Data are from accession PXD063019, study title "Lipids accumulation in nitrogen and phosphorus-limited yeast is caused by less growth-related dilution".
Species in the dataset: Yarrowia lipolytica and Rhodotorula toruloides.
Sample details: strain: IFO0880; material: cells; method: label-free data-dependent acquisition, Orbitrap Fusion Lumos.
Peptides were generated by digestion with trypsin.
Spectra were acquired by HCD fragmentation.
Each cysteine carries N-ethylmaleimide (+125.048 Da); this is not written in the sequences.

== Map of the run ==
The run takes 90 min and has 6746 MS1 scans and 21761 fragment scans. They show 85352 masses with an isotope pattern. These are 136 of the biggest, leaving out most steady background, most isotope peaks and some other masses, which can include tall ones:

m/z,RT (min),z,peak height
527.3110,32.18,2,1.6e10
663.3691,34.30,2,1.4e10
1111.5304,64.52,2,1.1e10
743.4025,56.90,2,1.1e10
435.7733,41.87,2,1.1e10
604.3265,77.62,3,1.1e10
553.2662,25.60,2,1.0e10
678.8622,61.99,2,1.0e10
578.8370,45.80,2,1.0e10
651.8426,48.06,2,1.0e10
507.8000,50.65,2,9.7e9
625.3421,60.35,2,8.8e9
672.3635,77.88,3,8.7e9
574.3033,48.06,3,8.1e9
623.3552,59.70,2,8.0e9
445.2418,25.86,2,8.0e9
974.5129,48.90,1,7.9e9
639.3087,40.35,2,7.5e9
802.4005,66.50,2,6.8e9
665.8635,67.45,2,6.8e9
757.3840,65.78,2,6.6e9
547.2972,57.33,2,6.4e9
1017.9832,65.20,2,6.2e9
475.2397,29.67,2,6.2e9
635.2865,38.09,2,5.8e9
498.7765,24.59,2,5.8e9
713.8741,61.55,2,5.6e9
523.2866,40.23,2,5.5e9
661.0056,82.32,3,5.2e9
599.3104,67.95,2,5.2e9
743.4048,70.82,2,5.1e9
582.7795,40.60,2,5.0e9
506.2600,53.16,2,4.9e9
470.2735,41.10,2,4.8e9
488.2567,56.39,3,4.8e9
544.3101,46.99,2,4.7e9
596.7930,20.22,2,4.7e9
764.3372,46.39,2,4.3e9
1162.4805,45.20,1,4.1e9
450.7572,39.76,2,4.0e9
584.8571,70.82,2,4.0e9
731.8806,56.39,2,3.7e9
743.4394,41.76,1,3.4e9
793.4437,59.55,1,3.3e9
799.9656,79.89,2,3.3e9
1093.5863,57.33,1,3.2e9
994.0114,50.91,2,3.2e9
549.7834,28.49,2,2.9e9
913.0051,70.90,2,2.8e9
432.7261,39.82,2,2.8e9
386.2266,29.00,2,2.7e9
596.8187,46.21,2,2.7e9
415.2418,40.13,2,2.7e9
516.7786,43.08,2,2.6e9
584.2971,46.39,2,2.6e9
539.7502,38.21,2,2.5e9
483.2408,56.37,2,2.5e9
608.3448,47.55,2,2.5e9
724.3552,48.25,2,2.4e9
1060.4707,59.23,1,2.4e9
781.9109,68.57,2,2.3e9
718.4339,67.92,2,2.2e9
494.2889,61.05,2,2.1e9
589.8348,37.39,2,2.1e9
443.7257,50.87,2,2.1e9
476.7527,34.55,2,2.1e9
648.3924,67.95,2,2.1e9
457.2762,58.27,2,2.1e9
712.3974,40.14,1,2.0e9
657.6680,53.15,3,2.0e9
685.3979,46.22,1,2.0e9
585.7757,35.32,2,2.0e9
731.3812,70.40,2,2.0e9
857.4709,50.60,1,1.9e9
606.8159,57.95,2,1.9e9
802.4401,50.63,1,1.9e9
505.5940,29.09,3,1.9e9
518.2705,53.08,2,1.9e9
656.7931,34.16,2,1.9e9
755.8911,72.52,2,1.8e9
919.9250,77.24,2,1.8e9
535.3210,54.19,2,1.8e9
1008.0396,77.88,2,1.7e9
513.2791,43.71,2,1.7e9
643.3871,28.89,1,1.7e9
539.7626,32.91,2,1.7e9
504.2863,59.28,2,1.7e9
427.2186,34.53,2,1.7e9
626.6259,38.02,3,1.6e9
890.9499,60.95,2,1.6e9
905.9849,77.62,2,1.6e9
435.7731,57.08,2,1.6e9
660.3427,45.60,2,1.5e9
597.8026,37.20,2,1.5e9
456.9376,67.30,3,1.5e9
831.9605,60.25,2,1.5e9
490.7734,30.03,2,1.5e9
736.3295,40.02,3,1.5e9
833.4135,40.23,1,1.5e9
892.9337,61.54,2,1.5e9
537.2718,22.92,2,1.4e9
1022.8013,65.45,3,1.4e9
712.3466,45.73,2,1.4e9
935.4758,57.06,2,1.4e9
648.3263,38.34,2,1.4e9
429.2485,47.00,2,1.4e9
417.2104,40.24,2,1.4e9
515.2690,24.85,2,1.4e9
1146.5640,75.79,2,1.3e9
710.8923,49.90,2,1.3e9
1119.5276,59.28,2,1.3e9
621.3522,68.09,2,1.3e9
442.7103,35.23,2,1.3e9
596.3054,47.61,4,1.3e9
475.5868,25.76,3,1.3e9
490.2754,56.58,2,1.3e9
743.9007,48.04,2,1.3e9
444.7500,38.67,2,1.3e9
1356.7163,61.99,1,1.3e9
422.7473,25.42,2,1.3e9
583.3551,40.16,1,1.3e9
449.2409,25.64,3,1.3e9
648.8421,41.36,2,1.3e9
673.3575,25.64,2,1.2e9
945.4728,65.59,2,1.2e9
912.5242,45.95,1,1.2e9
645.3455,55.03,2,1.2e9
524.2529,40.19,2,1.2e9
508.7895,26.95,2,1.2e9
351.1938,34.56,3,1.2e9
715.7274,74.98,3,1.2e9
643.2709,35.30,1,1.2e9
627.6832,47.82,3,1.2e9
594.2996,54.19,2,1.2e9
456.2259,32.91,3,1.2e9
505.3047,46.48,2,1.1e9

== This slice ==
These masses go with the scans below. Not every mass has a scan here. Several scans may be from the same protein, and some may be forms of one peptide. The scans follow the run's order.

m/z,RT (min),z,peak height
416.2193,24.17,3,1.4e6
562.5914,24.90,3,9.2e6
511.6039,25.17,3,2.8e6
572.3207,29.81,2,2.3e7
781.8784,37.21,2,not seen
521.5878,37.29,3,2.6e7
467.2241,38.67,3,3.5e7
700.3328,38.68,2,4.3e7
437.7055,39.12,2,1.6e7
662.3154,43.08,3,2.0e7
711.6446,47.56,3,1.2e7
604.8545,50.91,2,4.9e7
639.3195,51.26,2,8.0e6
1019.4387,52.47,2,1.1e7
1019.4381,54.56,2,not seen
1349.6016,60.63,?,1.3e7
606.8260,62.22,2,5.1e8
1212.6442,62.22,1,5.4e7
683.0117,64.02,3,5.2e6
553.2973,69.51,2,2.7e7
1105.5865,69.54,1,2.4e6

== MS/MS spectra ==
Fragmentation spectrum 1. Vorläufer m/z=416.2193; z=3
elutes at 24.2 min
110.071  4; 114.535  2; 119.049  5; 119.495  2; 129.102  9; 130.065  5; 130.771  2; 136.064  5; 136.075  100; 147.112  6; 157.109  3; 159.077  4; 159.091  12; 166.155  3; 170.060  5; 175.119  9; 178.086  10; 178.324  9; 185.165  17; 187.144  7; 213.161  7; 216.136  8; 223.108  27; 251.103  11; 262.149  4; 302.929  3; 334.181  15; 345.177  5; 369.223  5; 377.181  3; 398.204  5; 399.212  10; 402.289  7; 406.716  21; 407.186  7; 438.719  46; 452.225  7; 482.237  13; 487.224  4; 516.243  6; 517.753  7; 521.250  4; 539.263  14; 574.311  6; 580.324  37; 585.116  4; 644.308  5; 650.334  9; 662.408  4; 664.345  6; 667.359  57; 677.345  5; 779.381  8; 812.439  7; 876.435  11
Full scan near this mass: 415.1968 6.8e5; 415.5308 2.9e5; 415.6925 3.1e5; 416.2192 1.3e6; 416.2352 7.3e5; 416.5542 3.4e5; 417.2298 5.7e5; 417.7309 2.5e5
Candidate peptides:
#1 VLASPDM(+15.99)DVRK (prob. 99%)
Interpreted peaks: 129.10 -> y1-H2O+, 147.11 -> y1+, 185.17 -> a2+, 213.16 -> b2+, 402.29 -> y3+, 406.72 -> y7-CH4SO++, 438.72 -> y7++, 482.24 -> y8++, 517.75 -> y9++, 664.35 -> y5+, 779.38 -> y6+, 876.44 -> y7+

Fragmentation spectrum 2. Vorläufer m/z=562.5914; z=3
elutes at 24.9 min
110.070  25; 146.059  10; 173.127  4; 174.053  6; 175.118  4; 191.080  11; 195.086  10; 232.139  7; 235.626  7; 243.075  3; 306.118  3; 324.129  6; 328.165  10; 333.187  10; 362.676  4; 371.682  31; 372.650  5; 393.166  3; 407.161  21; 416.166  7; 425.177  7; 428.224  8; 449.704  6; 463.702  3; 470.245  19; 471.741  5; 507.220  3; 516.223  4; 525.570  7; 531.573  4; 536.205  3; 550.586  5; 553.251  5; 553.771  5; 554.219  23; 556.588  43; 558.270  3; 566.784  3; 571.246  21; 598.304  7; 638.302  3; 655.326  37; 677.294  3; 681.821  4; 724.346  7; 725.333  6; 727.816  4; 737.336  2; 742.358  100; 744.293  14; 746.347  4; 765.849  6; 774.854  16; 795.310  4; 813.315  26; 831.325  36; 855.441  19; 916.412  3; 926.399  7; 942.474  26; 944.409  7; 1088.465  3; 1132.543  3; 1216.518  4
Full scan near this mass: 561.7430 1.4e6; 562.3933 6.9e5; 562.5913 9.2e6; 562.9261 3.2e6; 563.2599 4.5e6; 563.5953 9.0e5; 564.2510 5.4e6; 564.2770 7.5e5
Candidate peptides:
#1 HGETEW(+3.99)SISGQHTGR (prob. 90%)
Interpreted peaks: 110.07 -> Imm-H, 175.12 -> y1+, 195.09 -> b2+, 232.14 -> y2+, 235.63 -> y4++, 306.12 -> b3-H2O+, 324.13 -> b3+, 328.17 -> y6++, 333.19 -> y3+, 362.68 -> y7-H2O++, 371.68 -> y7++, 372.65 -> b6++, 416.17 -> b7++, 425.18 -> b4+, 428.22 -> y8++, 463.70 -> b8-H2O++, 470.25 -> y4+, 471.74 -> y9++, 507.22 -> b9-H2O++, 516.22 -> b9++, 536.21 -> b5-H2O+, 554.22 -> b5+, 556.59 -> precursor-H2O+++, 598.30 -> y5+, 638.30 -> y6-NH3+, 655.33 -> y6+, 677.29 -> b12++, 681.82 -> y12++, 724.35 -> y7-H2O+, 725.33 -> y7-NH3+, 727.82 -> b13++, 737.34 -> y13-H2O++, 742.36 -> y7+, 744.29 -> b6+, 746.35 -> y13++, 765.85 -> y14-H2O++, 774.85 -> y14++, 813.32 -> b7-H2O+, 831.33 -> b7+, 855.44 -> y8+, 916.41 -> a8+, 926.40 -> b8-H2O+, 942.47 -> y9+, 944.41 -> b8+, 1088.47 -> b10+, 1132.54 -> y10+, 1216.52 -> b11+

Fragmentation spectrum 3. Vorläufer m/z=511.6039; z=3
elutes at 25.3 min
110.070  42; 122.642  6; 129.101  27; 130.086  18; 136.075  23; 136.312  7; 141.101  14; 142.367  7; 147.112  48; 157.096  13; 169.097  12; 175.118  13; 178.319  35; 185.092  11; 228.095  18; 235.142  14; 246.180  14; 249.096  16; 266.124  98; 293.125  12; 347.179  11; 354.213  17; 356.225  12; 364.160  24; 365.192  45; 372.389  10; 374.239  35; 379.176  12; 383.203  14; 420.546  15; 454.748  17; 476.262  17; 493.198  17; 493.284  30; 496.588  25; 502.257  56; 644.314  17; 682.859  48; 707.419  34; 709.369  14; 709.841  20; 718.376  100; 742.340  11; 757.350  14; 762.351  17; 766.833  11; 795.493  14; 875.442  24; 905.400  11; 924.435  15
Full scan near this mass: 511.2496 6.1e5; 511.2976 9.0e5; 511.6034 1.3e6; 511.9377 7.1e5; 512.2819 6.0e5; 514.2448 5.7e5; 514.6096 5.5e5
Candidate peptides: not identified

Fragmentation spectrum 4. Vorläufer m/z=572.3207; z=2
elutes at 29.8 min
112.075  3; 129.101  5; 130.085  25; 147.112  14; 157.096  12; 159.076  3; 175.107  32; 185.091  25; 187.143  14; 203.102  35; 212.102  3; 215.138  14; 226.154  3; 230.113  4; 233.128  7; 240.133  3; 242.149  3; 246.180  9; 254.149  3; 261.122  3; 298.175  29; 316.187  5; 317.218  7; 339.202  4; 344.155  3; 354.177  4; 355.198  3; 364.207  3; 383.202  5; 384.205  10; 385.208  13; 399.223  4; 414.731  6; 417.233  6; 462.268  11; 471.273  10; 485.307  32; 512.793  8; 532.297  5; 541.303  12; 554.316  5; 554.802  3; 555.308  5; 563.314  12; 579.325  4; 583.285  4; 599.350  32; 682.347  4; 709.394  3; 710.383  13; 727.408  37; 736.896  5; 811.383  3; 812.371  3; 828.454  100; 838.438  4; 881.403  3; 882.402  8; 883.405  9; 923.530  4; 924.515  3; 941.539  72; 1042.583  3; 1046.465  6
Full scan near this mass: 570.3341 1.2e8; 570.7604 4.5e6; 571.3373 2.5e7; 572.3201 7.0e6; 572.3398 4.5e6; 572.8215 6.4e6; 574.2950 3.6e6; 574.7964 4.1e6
Candidate peptides:
#1 TTLTQNPAAVK (prob. 99%)
Interpreted peaks: 129.10 -> y1-H2O+, 130.09 -> y1-NH3+, 147.11 -> y1+, 175.11 -> a2+, 185.09 -> b2-H2O+, 187.14 -> int TL-CO, 203.10 -> b2+, 212.10 -> int NP, 215.14 -> int TL, 230.11 -> int TQ, 240.13 -> int PAA, 242.15 -> int AAV, 246.18 -> y2+, 298.18 -> b3-H2O+, 316.19 -> b3+, 317.22 -> y3+, 339.20 -> int PAAV, 344.16 -> int TQN, 354.18 -> int NPAA, 364.21 -> y7++, 399.22 -> b4-H2O+, 414.73 -> y8++, 417.23 -> b4+, 462.27 -> y9-H2O++, 471.27 -> y9++, 485.31 -> y5+, 512.79 -> y10-H2O++, 563.31 -> precursor-H2O++, 599.35 -> y6+, 710.38 -> y7-NH3+, 727.41 -> y7+, 828.45 -> y8+, 923.53 -> y9-H2O+, 924.52 -> y9-NH3+, 941.54 -> y9+, 1042.58 -> y10+

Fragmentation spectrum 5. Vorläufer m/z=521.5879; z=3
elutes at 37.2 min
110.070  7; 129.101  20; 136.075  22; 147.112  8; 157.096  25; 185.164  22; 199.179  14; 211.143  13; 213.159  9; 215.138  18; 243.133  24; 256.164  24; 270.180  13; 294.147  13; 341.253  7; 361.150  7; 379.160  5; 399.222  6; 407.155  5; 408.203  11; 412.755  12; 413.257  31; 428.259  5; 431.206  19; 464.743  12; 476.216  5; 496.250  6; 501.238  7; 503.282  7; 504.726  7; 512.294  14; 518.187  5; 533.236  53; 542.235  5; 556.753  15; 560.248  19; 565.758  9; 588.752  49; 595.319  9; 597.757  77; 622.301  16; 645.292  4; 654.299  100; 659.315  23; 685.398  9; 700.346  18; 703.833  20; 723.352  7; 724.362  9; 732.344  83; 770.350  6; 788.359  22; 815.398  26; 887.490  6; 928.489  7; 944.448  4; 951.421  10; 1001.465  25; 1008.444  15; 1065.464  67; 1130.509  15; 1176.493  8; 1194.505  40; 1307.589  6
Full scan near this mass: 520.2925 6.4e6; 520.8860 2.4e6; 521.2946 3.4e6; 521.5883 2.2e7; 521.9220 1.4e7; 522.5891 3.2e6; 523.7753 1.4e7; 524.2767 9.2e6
Candidate peptides:
#1 VGVIEGGYEVEHM(+15.99)K (prob. 99%)
Interpreted peaks: 110.07 -> Imm-H, 129.10 -> a2+, 136.08 -> Imm-Y, 147.11 -> y1+, 157.10 -> b2+, 185.16 -> int VI-CO, 213.16 -> int VI, 215.14 -> int IE-CO, 243.13 -> int IE, 256.16 -> b3+, 270.18 -> int GVI, 294.15 -> y2+, 399.22 -> int GVIE, 407.16 -> int EGGY, 431.21 -> y3+, 476.22 -> y7++, 496.25 -> y4-CH4SO+, 501.24 -> y9-CH4SO++, 504.73 -> y8++, 533.24 -> y9++, 542.24 -> y4-H2O+, 560.25 -> y4+, 565.76 -> y10-CH4SO++, 588.75 -> y10-H2O++, 595.32 -> y5-CH4SO+, 597.76 -> y10++, 622.30 -> y11-CH4SO++, 645.29 -> y11-H2O++, 654.30 -> y11++, 659.32 -> y5+, 700.35 -> y13-CH4SO++, 703.83 -> y12++, 724.36 -> y6-CH4SO+, 732.34 -> y13++, 770.35 -> y6-H2O+, 788.36 -> y6+, 944.45 -> y8-CH4SO+, 951.42 -> y7+, 1001.47 -> y9-CH4SO+, 1008.44 -> y8+, 1065.46 -> y9+, 1130.51 -> y10-CH4SO+, 1176.49 -> y10-H2O+, 1194.51 -> y10+, 1307.59 -> y11+

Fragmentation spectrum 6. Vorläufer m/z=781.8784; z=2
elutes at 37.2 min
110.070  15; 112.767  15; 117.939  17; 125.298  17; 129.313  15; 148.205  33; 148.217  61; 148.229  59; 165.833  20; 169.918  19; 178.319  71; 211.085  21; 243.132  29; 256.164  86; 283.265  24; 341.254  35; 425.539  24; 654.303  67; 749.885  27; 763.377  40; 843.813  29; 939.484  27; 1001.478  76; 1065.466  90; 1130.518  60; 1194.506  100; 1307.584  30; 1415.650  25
Same neutral mass as scan 5, in a different charge state and at about the same time. Recurring here: scan 5's b3+, y9+, y10+, y11+ and y11++.
Candidate peptides:
#1 VGVIEGGYEVEHM(+15.99)K (prob. 60%)
Interpreted peaks: 110.07 -> Imm-H, 256.16 -> b3+, 654.30 -> y11++, 1065.47 -> y9+, 1194.51 -> y10+, 1307.58 -> y11+

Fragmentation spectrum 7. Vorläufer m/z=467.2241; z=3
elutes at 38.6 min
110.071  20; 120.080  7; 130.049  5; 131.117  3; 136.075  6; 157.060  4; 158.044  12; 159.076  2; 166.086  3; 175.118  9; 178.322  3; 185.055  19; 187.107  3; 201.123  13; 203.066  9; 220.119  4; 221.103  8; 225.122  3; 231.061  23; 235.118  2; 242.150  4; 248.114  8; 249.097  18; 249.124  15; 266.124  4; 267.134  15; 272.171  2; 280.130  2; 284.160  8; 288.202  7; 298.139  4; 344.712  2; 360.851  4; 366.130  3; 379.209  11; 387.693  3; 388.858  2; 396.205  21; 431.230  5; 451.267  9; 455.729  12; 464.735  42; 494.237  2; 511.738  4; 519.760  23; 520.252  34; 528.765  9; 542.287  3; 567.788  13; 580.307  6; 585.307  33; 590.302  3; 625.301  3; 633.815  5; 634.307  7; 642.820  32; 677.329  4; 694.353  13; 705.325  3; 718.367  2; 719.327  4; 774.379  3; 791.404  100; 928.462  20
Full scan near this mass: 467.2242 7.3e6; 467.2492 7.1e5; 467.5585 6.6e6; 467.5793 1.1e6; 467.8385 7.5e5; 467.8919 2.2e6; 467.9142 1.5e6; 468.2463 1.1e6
Candidate peptides:
#1 N(+0.98)DLQHPNEYIR (prob. 99%)
Interpreted peaks: 110.07 -> Imm-H, 136.08 -> Imm-Y, 175.12 -> y1+, 203.07 -> a2+, 231.06 -> b2+, 235.12 -> int HP, 242.15 -> int LQ, 266.12 -> int QH, 288.20 -> y2+, 379.21 -> int LQH, 387.69 -> y6-NH3++, 396.21 -> y6++, 451.27 -> y3+, 455.73 -> y7-H2O++, 464.74 -> y7++, 494.24 -> int DLQH, 519.76 -> y8-H2O++, 520.25 -> y8-NH3++, 528.77 -> y8++, 580.31 -> y4+, 585.31 -> y9++, 633.82 -> y10-H2O++, 634.31 -> y10-NH3++, 642.82 -> y10++, 677.33 -> y5-NH3+, 694.35 -> y5+, 774.38 -> y6-NH3+, 791.40 -> y6+, 928.46 -> y7+

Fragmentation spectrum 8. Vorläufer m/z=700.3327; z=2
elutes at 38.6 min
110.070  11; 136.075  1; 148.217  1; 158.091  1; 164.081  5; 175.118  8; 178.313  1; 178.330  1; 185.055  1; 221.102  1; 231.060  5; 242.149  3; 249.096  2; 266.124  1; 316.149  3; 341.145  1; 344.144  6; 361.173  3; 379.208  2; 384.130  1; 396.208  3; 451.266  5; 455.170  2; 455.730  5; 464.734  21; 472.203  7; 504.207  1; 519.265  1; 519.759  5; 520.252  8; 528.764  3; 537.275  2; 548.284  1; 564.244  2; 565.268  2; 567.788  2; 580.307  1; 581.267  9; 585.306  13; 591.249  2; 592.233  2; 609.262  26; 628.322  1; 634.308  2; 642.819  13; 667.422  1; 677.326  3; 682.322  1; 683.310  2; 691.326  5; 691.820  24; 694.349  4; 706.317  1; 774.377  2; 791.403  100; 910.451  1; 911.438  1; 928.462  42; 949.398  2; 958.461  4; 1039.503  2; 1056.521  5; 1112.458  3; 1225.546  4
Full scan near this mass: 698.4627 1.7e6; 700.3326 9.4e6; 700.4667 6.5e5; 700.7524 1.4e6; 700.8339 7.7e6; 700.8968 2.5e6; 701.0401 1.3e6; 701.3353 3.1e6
Same neutral mass as scan 7, at another charge and at about the same time. Shared peaks include scan 7's y5+, y6+, y6++, y7+, y7++, y8++, y9++ and y10++.
Candidate peptides:
#1 N(+0.98)DLQHPNEYIR (prob. 99%)
Interpreted peaks: 110.07 -> Imm-H, 136.08 -> Imm-Y, 158.09 -> y1-NH3+, 175.12 -> y1+, 231.06 -> b2+, 242.15 -> int LQ, 266.12 -> int QH, 316.15 -> a3+, 341.15 -> int PNE, 344.14 -> b3+, 379.21 -> int LQH, 396.21 -> y6++, 451.27 -> y3+, 455.73 -> y7-H2O++, 464.73 -> y7++, 472.20 -> b4+, 504.21 -> int PNEY, 519.76 -> y8-H2O++, 520.25 -> y8-NH3++, 528.76 -> y8++, 580.31 -> y4+, 581.27 -> a5+, 585.31 -> y9++, 591.25 -> b5-H2O+, 592.23 -> b5-NH3+, 609.26 -> b5+, 634.31 -> y10-NH3++, 642.82 -> y10++, 677.33 -> y5-NH3+, 691.33 -> precursor-H2O++, 691.82 -> precursor-NH3++, 694.35 -> y5+, 706.32 -> b6+, 774.38 -> y6-NH3+, 791.40 -> y6+, 910.45 -> y7-H2O+, 911.44 -> y7-NH3+, 928.46 -> y7+, 949.40 -> b8+, 1039.50 -> y8-NH3+, 1056.52 -> y8+, 1112.46 -> b9+, 1225.55 -> b10+

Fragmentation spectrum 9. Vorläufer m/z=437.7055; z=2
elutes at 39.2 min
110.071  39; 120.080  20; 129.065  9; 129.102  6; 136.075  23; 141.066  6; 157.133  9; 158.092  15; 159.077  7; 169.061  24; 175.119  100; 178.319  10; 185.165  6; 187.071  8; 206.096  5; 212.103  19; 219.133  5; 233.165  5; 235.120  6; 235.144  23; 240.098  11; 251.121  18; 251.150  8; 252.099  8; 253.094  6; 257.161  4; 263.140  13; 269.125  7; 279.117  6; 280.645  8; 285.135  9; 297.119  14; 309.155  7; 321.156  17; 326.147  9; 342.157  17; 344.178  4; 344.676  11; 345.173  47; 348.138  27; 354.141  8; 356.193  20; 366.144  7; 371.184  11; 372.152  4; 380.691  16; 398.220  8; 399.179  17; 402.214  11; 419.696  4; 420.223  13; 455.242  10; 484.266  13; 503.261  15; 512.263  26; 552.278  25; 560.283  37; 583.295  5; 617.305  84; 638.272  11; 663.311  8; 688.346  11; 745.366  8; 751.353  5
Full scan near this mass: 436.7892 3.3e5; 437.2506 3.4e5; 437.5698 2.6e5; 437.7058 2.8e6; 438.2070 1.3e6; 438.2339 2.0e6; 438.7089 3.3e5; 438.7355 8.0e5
Candidate peptides:
#1 EGAGGFHLS (prob. 99%)
Interpreted peaks: 110.07 -> Imm-H, 120.08 -> Imm-F, 159.08 -> a2+, 169.06 -> b2-H2O+, 187.07 -> b2+, 219.13 -> y2+, 240.10 -> b3-H2O+, 280.65 -> y5++, 297.12 -> b4-H2O+, 309.16 -> y6++, 342.16 -> int GFH, 344.68 -> y7++, 354.14 -> b5-H2O+, 356.19 -> y3+, 372.15 -> b5+, 398.22 -> int FHL, 399.18 -> int GGFH, 455.24 -> int GFHL, 503.26 -> y4+, 560.28 -> y5+, 617.31 -> y6+, 638.27 -> b7-H2O+, 688.35 -> y7+, 745.37 -> y8+, 751.35 -> b8-H2O+

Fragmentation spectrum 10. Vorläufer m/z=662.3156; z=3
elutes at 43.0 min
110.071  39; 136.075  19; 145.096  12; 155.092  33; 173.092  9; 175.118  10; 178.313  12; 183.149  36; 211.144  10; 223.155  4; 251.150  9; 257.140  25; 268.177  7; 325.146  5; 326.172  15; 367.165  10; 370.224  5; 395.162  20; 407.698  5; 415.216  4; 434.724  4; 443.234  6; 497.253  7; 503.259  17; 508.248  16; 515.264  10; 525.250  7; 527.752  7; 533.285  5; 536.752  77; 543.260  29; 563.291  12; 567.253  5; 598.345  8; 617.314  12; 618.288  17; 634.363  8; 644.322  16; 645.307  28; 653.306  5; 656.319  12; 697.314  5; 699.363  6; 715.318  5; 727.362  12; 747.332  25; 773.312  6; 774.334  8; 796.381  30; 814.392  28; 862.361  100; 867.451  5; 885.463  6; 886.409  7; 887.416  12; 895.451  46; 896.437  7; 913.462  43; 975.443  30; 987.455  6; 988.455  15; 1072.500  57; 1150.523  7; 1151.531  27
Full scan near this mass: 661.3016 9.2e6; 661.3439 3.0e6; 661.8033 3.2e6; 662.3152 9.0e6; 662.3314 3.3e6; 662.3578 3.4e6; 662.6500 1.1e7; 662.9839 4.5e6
Candidate peptides:
#1 VGQSHFASVPIDEDAQER (prob. 99%)
Interpreted peaks: 110.07 -> Imm-H, 175.12 -> y1+, 183.15 -> int PI-CO, 211.14 -> int PI, 326.17 -> int PID, 407.70 -> b8++, 497.25 -> b10-NH3++, 503.26 -> y4+, 527.75 -> y9-H2O++, 536.75 -> y9++, 618.29 -> y5+, 656.32 -> b6+, 699.36 -> a7+, 727.36 -> b7+, 747.33 -> y6+, 796.38 -> b8-H2O+, 814.39 -> b8+, 862.36 -> y7+, 885.46 -> a9+, 895.45 -> b9-H2O+, 896.44 -> b9-NH3+, 913.46 -> b9+, 975.44 -> y8+, 1072.50 -> y9+

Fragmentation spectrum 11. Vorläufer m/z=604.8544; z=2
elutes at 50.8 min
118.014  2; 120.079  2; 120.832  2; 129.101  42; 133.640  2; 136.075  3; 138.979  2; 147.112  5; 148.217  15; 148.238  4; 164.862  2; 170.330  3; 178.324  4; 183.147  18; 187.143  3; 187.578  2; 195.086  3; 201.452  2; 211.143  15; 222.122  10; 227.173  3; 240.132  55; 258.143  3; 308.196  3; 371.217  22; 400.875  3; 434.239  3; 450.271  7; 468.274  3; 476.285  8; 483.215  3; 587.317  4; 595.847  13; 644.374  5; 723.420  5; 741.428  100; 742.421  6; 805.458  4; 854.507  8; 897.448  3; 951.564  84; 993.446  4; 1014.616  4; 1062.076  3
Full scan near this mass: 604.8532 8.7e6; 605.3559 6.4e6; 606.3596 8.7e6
Candidate peptides:
#1 EKPLPPITWK (prob. 99%)
Interpreted peaks: 129.10 -> y1-H2O+, 147.11 -> y1+, 183.15 -> int PL-CO, 211.14 -> int PL, 240.13 -> b2-H2O+, 258.14 -> b2+, 308.20 -> int PLP, 371.22 -> y6++, 434.24 -> y3+, 450.27 -> b4-H2O+, 468.27 -> b4+, 476.29 -> y8++, 595.85 -> precursor-H2O++, 644.37 -> y5+, 723.42 -> y6-H2O+, 741.43 -> y6+, 854.51 -> y7+, 951.56 -> y8+

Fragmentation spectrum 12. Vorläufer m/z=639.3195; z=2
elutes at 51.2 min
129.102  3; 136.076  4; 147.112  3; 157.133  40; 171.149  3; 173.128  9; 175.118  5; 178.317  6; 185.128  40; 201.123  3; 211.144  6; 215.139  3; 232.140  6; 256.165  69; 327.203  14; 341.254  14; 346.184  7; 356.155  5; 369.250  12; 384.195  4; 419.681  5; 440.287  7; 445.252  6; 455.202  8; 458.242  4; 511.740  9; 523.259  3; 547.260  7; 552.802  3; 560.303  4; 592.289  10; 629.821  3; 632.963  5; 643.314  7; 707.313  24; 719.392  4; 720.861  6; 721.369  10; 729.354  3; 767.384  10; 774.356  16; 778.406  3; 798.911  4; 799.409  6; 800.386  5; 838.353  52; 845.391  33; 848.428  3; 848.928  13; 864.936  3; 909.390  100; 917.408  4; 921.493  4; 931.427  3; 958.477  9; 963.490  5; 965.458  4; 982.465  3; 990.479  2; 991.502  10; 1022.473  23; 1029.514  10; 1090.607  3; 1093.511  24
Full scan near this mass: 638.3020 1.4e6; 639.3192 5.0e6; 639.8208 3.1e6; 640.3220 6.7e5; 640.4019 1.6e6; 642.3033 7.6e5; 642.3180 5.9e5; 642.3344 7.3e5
Candidate peptides:
#1 ALAIAMDM(+15.99)VNGR (prob. 99%)
Interpreted peaks: 157.13 -> a2+, 175.12 -> y1+, 185.13 -> b2+, 232.14 -> y2+, 256.17 -> b3+, 341.25 -> a4+, 346.18 -> y3+, 369.25 -> b4+, 419.68 -> y7++, 440.29 -> b5+, 445.25 -> y4+, 455.20 -> y8++, 511.74 -> y9++, 547.26 -> y10++, 592.29 -> y5+, 643.31 -> y6-CH4SO+, 707.31 -> y6+, 774.36 -> y7-CH4SO+, 838.35 -> y7+, 845.39 -> y8-CH4SO+, 909.39 -> y8+, 958.48 -> y9-CH4SO+, 1022.47 -> y9+, 1029.51 -> y10-CH4SO+, 1093.51 -> y10+

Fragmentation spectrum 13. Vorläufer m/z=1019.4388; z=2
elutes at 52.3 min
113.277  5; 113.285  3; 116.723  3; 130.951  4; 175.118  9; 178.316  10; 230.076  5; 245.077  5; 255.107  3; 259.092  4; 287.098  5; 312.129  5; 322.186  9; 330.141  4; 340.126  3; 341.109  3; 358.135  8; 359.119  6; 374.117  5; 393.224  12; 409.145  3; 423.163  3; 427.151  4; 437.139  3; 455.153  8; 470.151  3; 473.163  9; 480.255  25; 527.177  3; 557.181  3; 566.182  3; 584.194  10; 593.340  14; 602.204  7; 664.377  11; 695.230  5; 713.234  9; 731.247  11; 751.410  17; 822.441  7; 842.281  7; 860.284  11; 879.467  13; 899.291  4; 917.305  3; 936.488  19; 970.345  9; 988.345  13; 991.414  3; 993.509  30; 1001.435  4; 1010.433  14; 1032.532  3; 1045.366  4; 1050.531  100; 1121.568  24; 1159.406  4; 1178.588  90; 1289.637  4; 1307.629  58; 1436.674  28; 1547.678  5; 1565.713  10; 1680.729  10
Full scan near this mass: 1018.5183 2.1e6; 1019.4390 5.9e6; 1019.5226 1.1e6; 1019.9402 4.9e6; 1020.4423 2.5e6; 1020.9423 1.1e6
Candidate peptides:
#1 GGDGADEEEGAGGGGASALSAFR (prob. 99%)
Interpreted peaks: 175.12 -> y1+, 230.08 -> b3+, 245.08 -> int DE, 259.09 -> int EE, 287.10 -> b4+, 322.19 -> y2+, 330.14 -> a5+, 340.13 -> b5-H2O+, 358.14 -> b5+, 359.12 -> int DGAD, 374.12 -> int DEE, 393.22 -> y3+, 455.15 -> b6-H2O+, 473.16 -> b6+, 480.26 -> y4+, 584.19 -> b7-H2O+, 593.34 -> y5+, 602.20 -> b7+, 664.38 -> y6+, 713.23 -> b8-H2O+, 731.25 -> b8+, 751.41 -> y7+, 822.44 -> y8+, 842.28 -> b9-H2O+, 860.28 -> b9+, 879.47 -> y9+, 899.29 -> b10-H2O+, 917.31 -> b10+, 936.49 -> y10+, 988.35 -> b11+, 993.51 -> y11+, 1010.43 -> precursor-H2O++, 1045.37 -> b12+, 1050.53 -> y12+, 1121.57 -> y13+, 1159.41 -> b14+, 1178.59 -> y14+, 1307.63 -> y15+, 1436.67 -> y16+, 1565.71 -> y17+, 1680.73 -> y18+

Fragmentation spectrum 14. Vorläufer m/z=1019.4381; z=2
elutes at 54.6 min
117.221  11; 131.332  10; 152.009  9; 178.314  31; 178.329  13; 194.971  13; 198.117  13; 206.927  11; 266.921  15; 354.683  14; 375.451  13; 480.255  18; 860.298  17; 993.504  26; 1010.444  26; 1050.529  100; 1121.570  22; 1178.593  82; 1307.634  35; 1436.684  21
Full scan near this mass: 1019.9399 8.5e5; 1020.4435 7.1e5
Same precursor as scan 13, but 2 min later. Recurring here: scan 13's b9+, y4+, y11+, y12+, y13+, y14+, y15+ and y16+.
Candidate peptides:
#1 GGDGADEEEGAGGGGASALSAFR (prob. 90%)
Interpreted peaks: 480.26 -> y4+, 860.30 -> b9+, 993.50 -> y11+, 1010.44 -> precursor-H2O++, 1050.53 -> y12+, 1121.57 -> y13+, 1178.59 -> y14+, 1307.63 -> y15+, 1436.68 -> y16+

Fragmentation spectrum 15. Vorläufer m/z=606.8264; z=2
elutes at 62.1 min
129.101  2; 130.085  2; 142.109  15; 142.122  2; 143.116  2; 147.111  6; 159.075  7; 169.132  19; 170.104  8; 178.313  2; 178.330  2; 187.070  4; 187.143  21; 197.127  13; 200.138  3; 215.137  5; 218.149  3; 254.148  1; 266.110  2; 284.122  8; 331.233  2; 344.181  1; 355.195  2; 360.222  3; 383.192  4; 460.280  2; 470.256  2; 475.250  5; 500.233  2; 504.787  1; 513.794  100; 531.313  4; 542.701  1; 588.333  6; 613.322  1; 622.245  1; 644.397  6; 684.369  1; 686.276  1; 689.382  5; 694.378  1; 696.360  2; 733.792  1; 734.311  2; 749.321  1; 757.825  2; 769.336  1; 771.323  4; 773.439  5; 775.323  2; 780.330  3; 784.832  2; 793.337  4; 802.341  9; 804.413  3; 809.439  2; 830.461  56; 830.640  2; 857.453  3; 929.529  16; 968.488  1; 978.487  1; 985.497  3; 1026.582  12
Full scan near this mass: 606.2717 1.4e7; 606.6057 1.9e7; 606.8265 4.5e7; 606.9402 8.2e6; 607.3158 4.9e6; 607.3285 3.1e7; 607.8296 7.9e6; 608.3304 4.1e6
Candidate peptides:
#1 DAPVGELAEIAK (prob. 99%)
Interpreted peaks: 129.10 -> y1-H2O+, 130.09 -> y1-NH3+, 147.11 -> y1+, 159.08 -> a2+, 169.13 -> int PV-CO, 187.07 -> b2+, 197.13 -> int PV, 200.14 -> y2-H2O+, 218.15 -> y2+, 254.15 -> int PVG, 266.11 -> b3-H2O+, 284.12 -> b3+, 331.23 -> y3+, 355.20 -> a4+, 383.19 -> b4+, 460.28 -> y4+, 504.79 -> y10-H2O++, 513.79 -> y10++, 531.31 -> y5+, 644.40 -> y6+, 773.44 -> y7+, 830.46 -> y8+, 929.53 -> y9+, 1026.58 -> y10+

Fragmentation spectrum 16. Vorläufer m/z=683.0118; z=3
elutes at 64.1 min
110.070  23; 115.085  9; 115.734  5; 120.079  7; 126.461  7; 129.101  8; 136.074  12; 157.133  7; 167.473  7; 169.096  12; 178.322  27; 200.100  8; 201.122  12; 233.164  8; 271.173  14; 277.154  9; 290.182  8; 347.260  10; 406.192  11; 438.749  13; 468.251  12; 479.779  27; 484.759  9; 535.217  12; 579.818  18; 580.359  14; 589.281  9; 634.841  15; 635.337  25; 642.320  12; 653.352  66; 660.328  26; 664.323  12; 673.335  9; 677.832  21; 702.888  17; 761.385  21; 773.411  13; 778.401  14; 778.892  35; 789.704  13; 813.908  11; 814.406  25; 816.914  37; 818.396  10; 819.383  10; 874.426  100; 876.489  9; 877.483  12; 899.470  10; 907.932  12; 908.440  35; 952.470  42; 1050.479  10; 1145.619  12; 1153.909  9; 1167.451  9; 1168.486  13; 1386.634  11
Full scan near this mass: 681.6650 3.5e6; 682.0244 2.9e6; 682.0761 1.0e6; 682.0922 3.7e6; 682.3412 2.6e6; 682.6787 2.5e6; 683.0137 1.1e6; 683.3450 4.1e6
Candidate peptides:
#1 AAGVDCVFEAPPAAPPRPR isolated at M+1 (prob. 90%)
Interpreted peaks: 115.09 -> a2+, 120.08 -> Imm-F, 200.10 -> b3+, 479.78 -> y9++, 579.82 -> y11++, 653.35 -> y12++, 702.89 -> y13++, 816.91 -> y14++, 874.43 -> y15++, 952.47 -> y17++

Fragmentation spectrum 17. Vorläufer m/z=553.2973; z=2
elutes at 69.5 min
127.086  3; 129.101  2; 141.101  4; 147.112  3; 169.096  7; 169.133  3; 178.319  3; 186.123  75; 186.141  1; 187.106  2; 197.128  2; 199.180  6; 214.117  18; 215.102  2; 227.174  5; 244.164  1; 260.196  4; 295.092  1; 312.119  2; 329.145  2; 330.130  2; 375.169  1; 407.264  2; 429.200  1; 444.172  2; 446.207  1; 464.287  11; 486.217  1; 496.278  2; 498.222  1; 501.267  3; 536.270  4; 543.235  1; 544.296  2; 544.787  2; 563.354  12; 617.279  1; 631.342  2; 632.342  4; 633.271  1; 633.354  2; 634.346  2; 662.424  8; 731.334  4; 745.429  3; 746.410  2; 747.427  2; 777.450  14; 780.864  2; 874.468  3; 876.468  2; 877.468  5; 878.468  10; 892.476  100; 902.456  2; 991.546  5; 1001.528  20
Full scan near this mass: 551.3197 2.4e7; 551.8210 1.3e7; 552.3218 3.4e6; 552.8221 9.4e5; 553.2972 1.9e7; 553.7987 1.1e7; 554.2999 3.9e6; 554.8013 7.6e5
Candidate peptides:
#1 NVDDVVGFLK (prob. 99%)
Interpreted peaks: 129.10 -> y1-H2O+, 147.11 -> y1+, 186.12 -> a2+, 187.11 -> int VD-CO, 214.12 -> b2+, 215.10 -> int VD, 260.20 -> y2+, 312.12 -> b3-NH3+, 329.15 -> b3+, 330.13 -> int VDD, 407.26 -> y3+, 429.20 -> int VDDV, 444.17 -> b4+, 464.29 -> y4+, 496.28 -> y9++, 543.24 -> b5+, 544.30 -> precursor-H2O++, 544.79 -> precursor-NH3++, 563.35 -> y5+, 662.42 -> y6+, 777.45 -> y7+, 874.47 -> y8-H2O+, 892.48 -> y8+, 991.55 -> y9+

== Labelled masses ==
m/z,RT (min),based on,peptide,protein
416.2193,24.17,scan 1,VLASPDM(+15.99)DVRK,Coatomer subunit beta (A0A061AVL1)
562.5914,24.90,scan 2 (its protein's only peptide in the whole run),HGETEW(+3.99)SISGQHTGR,BY PROTMAP: gi|472587357|gb|EMS24856.1| phosphoglycerate mutase [Rhodosporidium toruloides NP11] gi|647401286|emb|CDR47414.1| RHTO0S14e03422g1_1 [Rhodosporidium toruloides] (A0A0K3CEI9) (rests on one peptide)
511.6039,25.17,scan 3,no label,-
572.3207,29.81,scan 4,TTLTQNPAAVK,Coatomer subunit beta (A0A061AVL1)
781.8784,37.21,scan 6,VGVIEGGYEVEHM(+15.99)K (uncertain),"SCD, if the peptide is right"
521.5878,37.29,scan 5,VGVIEGGYEVEHM(+15.99)K,SCD
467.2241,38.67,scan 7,N(+0.98)DLQHPNEYIR,Coatomer subunit beta (A0A061AVL1)
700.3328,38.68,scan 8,N(+0.98)DLQHPNEYIR,Coatomer subunit beta (A0A061AVL1)
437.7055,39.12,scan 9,EGAGGFHLS,HECT-type E3 ubiquitin transferase (A0A0K3C8X7)
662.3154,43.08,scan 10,VGQSHFASVPIDEDAQER,Coatomer subunit beta (A0A061AVL1)
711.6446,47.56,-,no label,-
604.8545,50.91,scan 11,EKPLPPITWK,SCD
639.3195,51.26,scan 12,ALAIAMDM(+15.99)VNGR,Coatomer subunit beta (A0A061AVL1)
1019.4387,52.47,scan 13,GGDGADEEEGAGGGGASALSAFR,HECT-type E3 ubiquitin transferase (A0A0K3C8X7)
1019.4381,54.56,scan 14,GGDGADEEEGAGGGGASALSAFR,HECT-type E3 ubiquitin transferase (A0A0K3C8X7)
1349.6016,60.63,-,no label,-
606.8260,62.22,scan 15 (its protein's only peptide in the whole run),DAPVGELAEIAK,BY PROTMAP: gi|342320207|gb|EGU12149.1| putative Microtubule-associated protein [Rhodotorula glutinis ATCC 204091] (A0A0K3CMW8) (rests on one peptide)
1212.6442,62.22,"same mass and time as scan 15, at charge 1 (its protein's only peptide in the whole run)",DAPVGELAEIAK,BY PROTMAP: gi|342320207|gb|EGU12149.1| putative Microtubule-associated protein [Rhodotorula glutinis ATCC 204091] (A0A0K3CMW8) (rests on one peptide)
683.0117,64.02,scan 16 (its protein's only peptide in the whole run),AAGVDCVFEAPPAAPPRPR isolated at M+1,BY PROTMAP: gi|342320207|gb|EGU12149.1| putative Microtubule-associated protein [Rhodotorula glutinis ATCC 204091] (A0A0K3CMW8) (rests on one peptide)
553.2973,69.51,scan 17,NVDDVVGFLK,Coatomer subunit beta (A0A061AVL1)
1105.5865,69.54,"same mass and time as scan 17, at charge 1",NVDDVVGFLK,Coatomer subunit beta (A0A061AVL1)

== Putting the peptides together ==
- Scans 1, 4, 7, 8, 10, 12 and 17: 6 peptides of Coatomer subunit beta (RHTO0S_03e13058g, A0A061AVL1). These scans cover residues 112-122, 276-286, 333-343, 345-366 and 621-638 of its 978 residues.
- Scans 5 and 11: 2 peptides of Delta-9 fatty acid desaturase (SCD, A0A191UMV5). These scans cover residues 80-89 and 463-476 of its 545 residues. Scan 6 may belong here too.
- Scans 9, 13 and 14: 2 peptides of HECT-type E3 ubiquitin transferase (FGENESH: predicted gene_1.791, A0A0K3C8X7). These scans cover residues 337-359 and 2051-2059 of its 2059 residues.
- Scans 15 and 16: 2 peptides of BY PROTMAP: gi|342320207|gb|EGU12149.1| putative Microtubule-associated protein [Rhodotorula glutinis ATCC 204091] (FGENESH: predicted gene_11.157, A0A0K3CMW8). These scans cover residues 63-74 and 418-436 of its 1114 residues.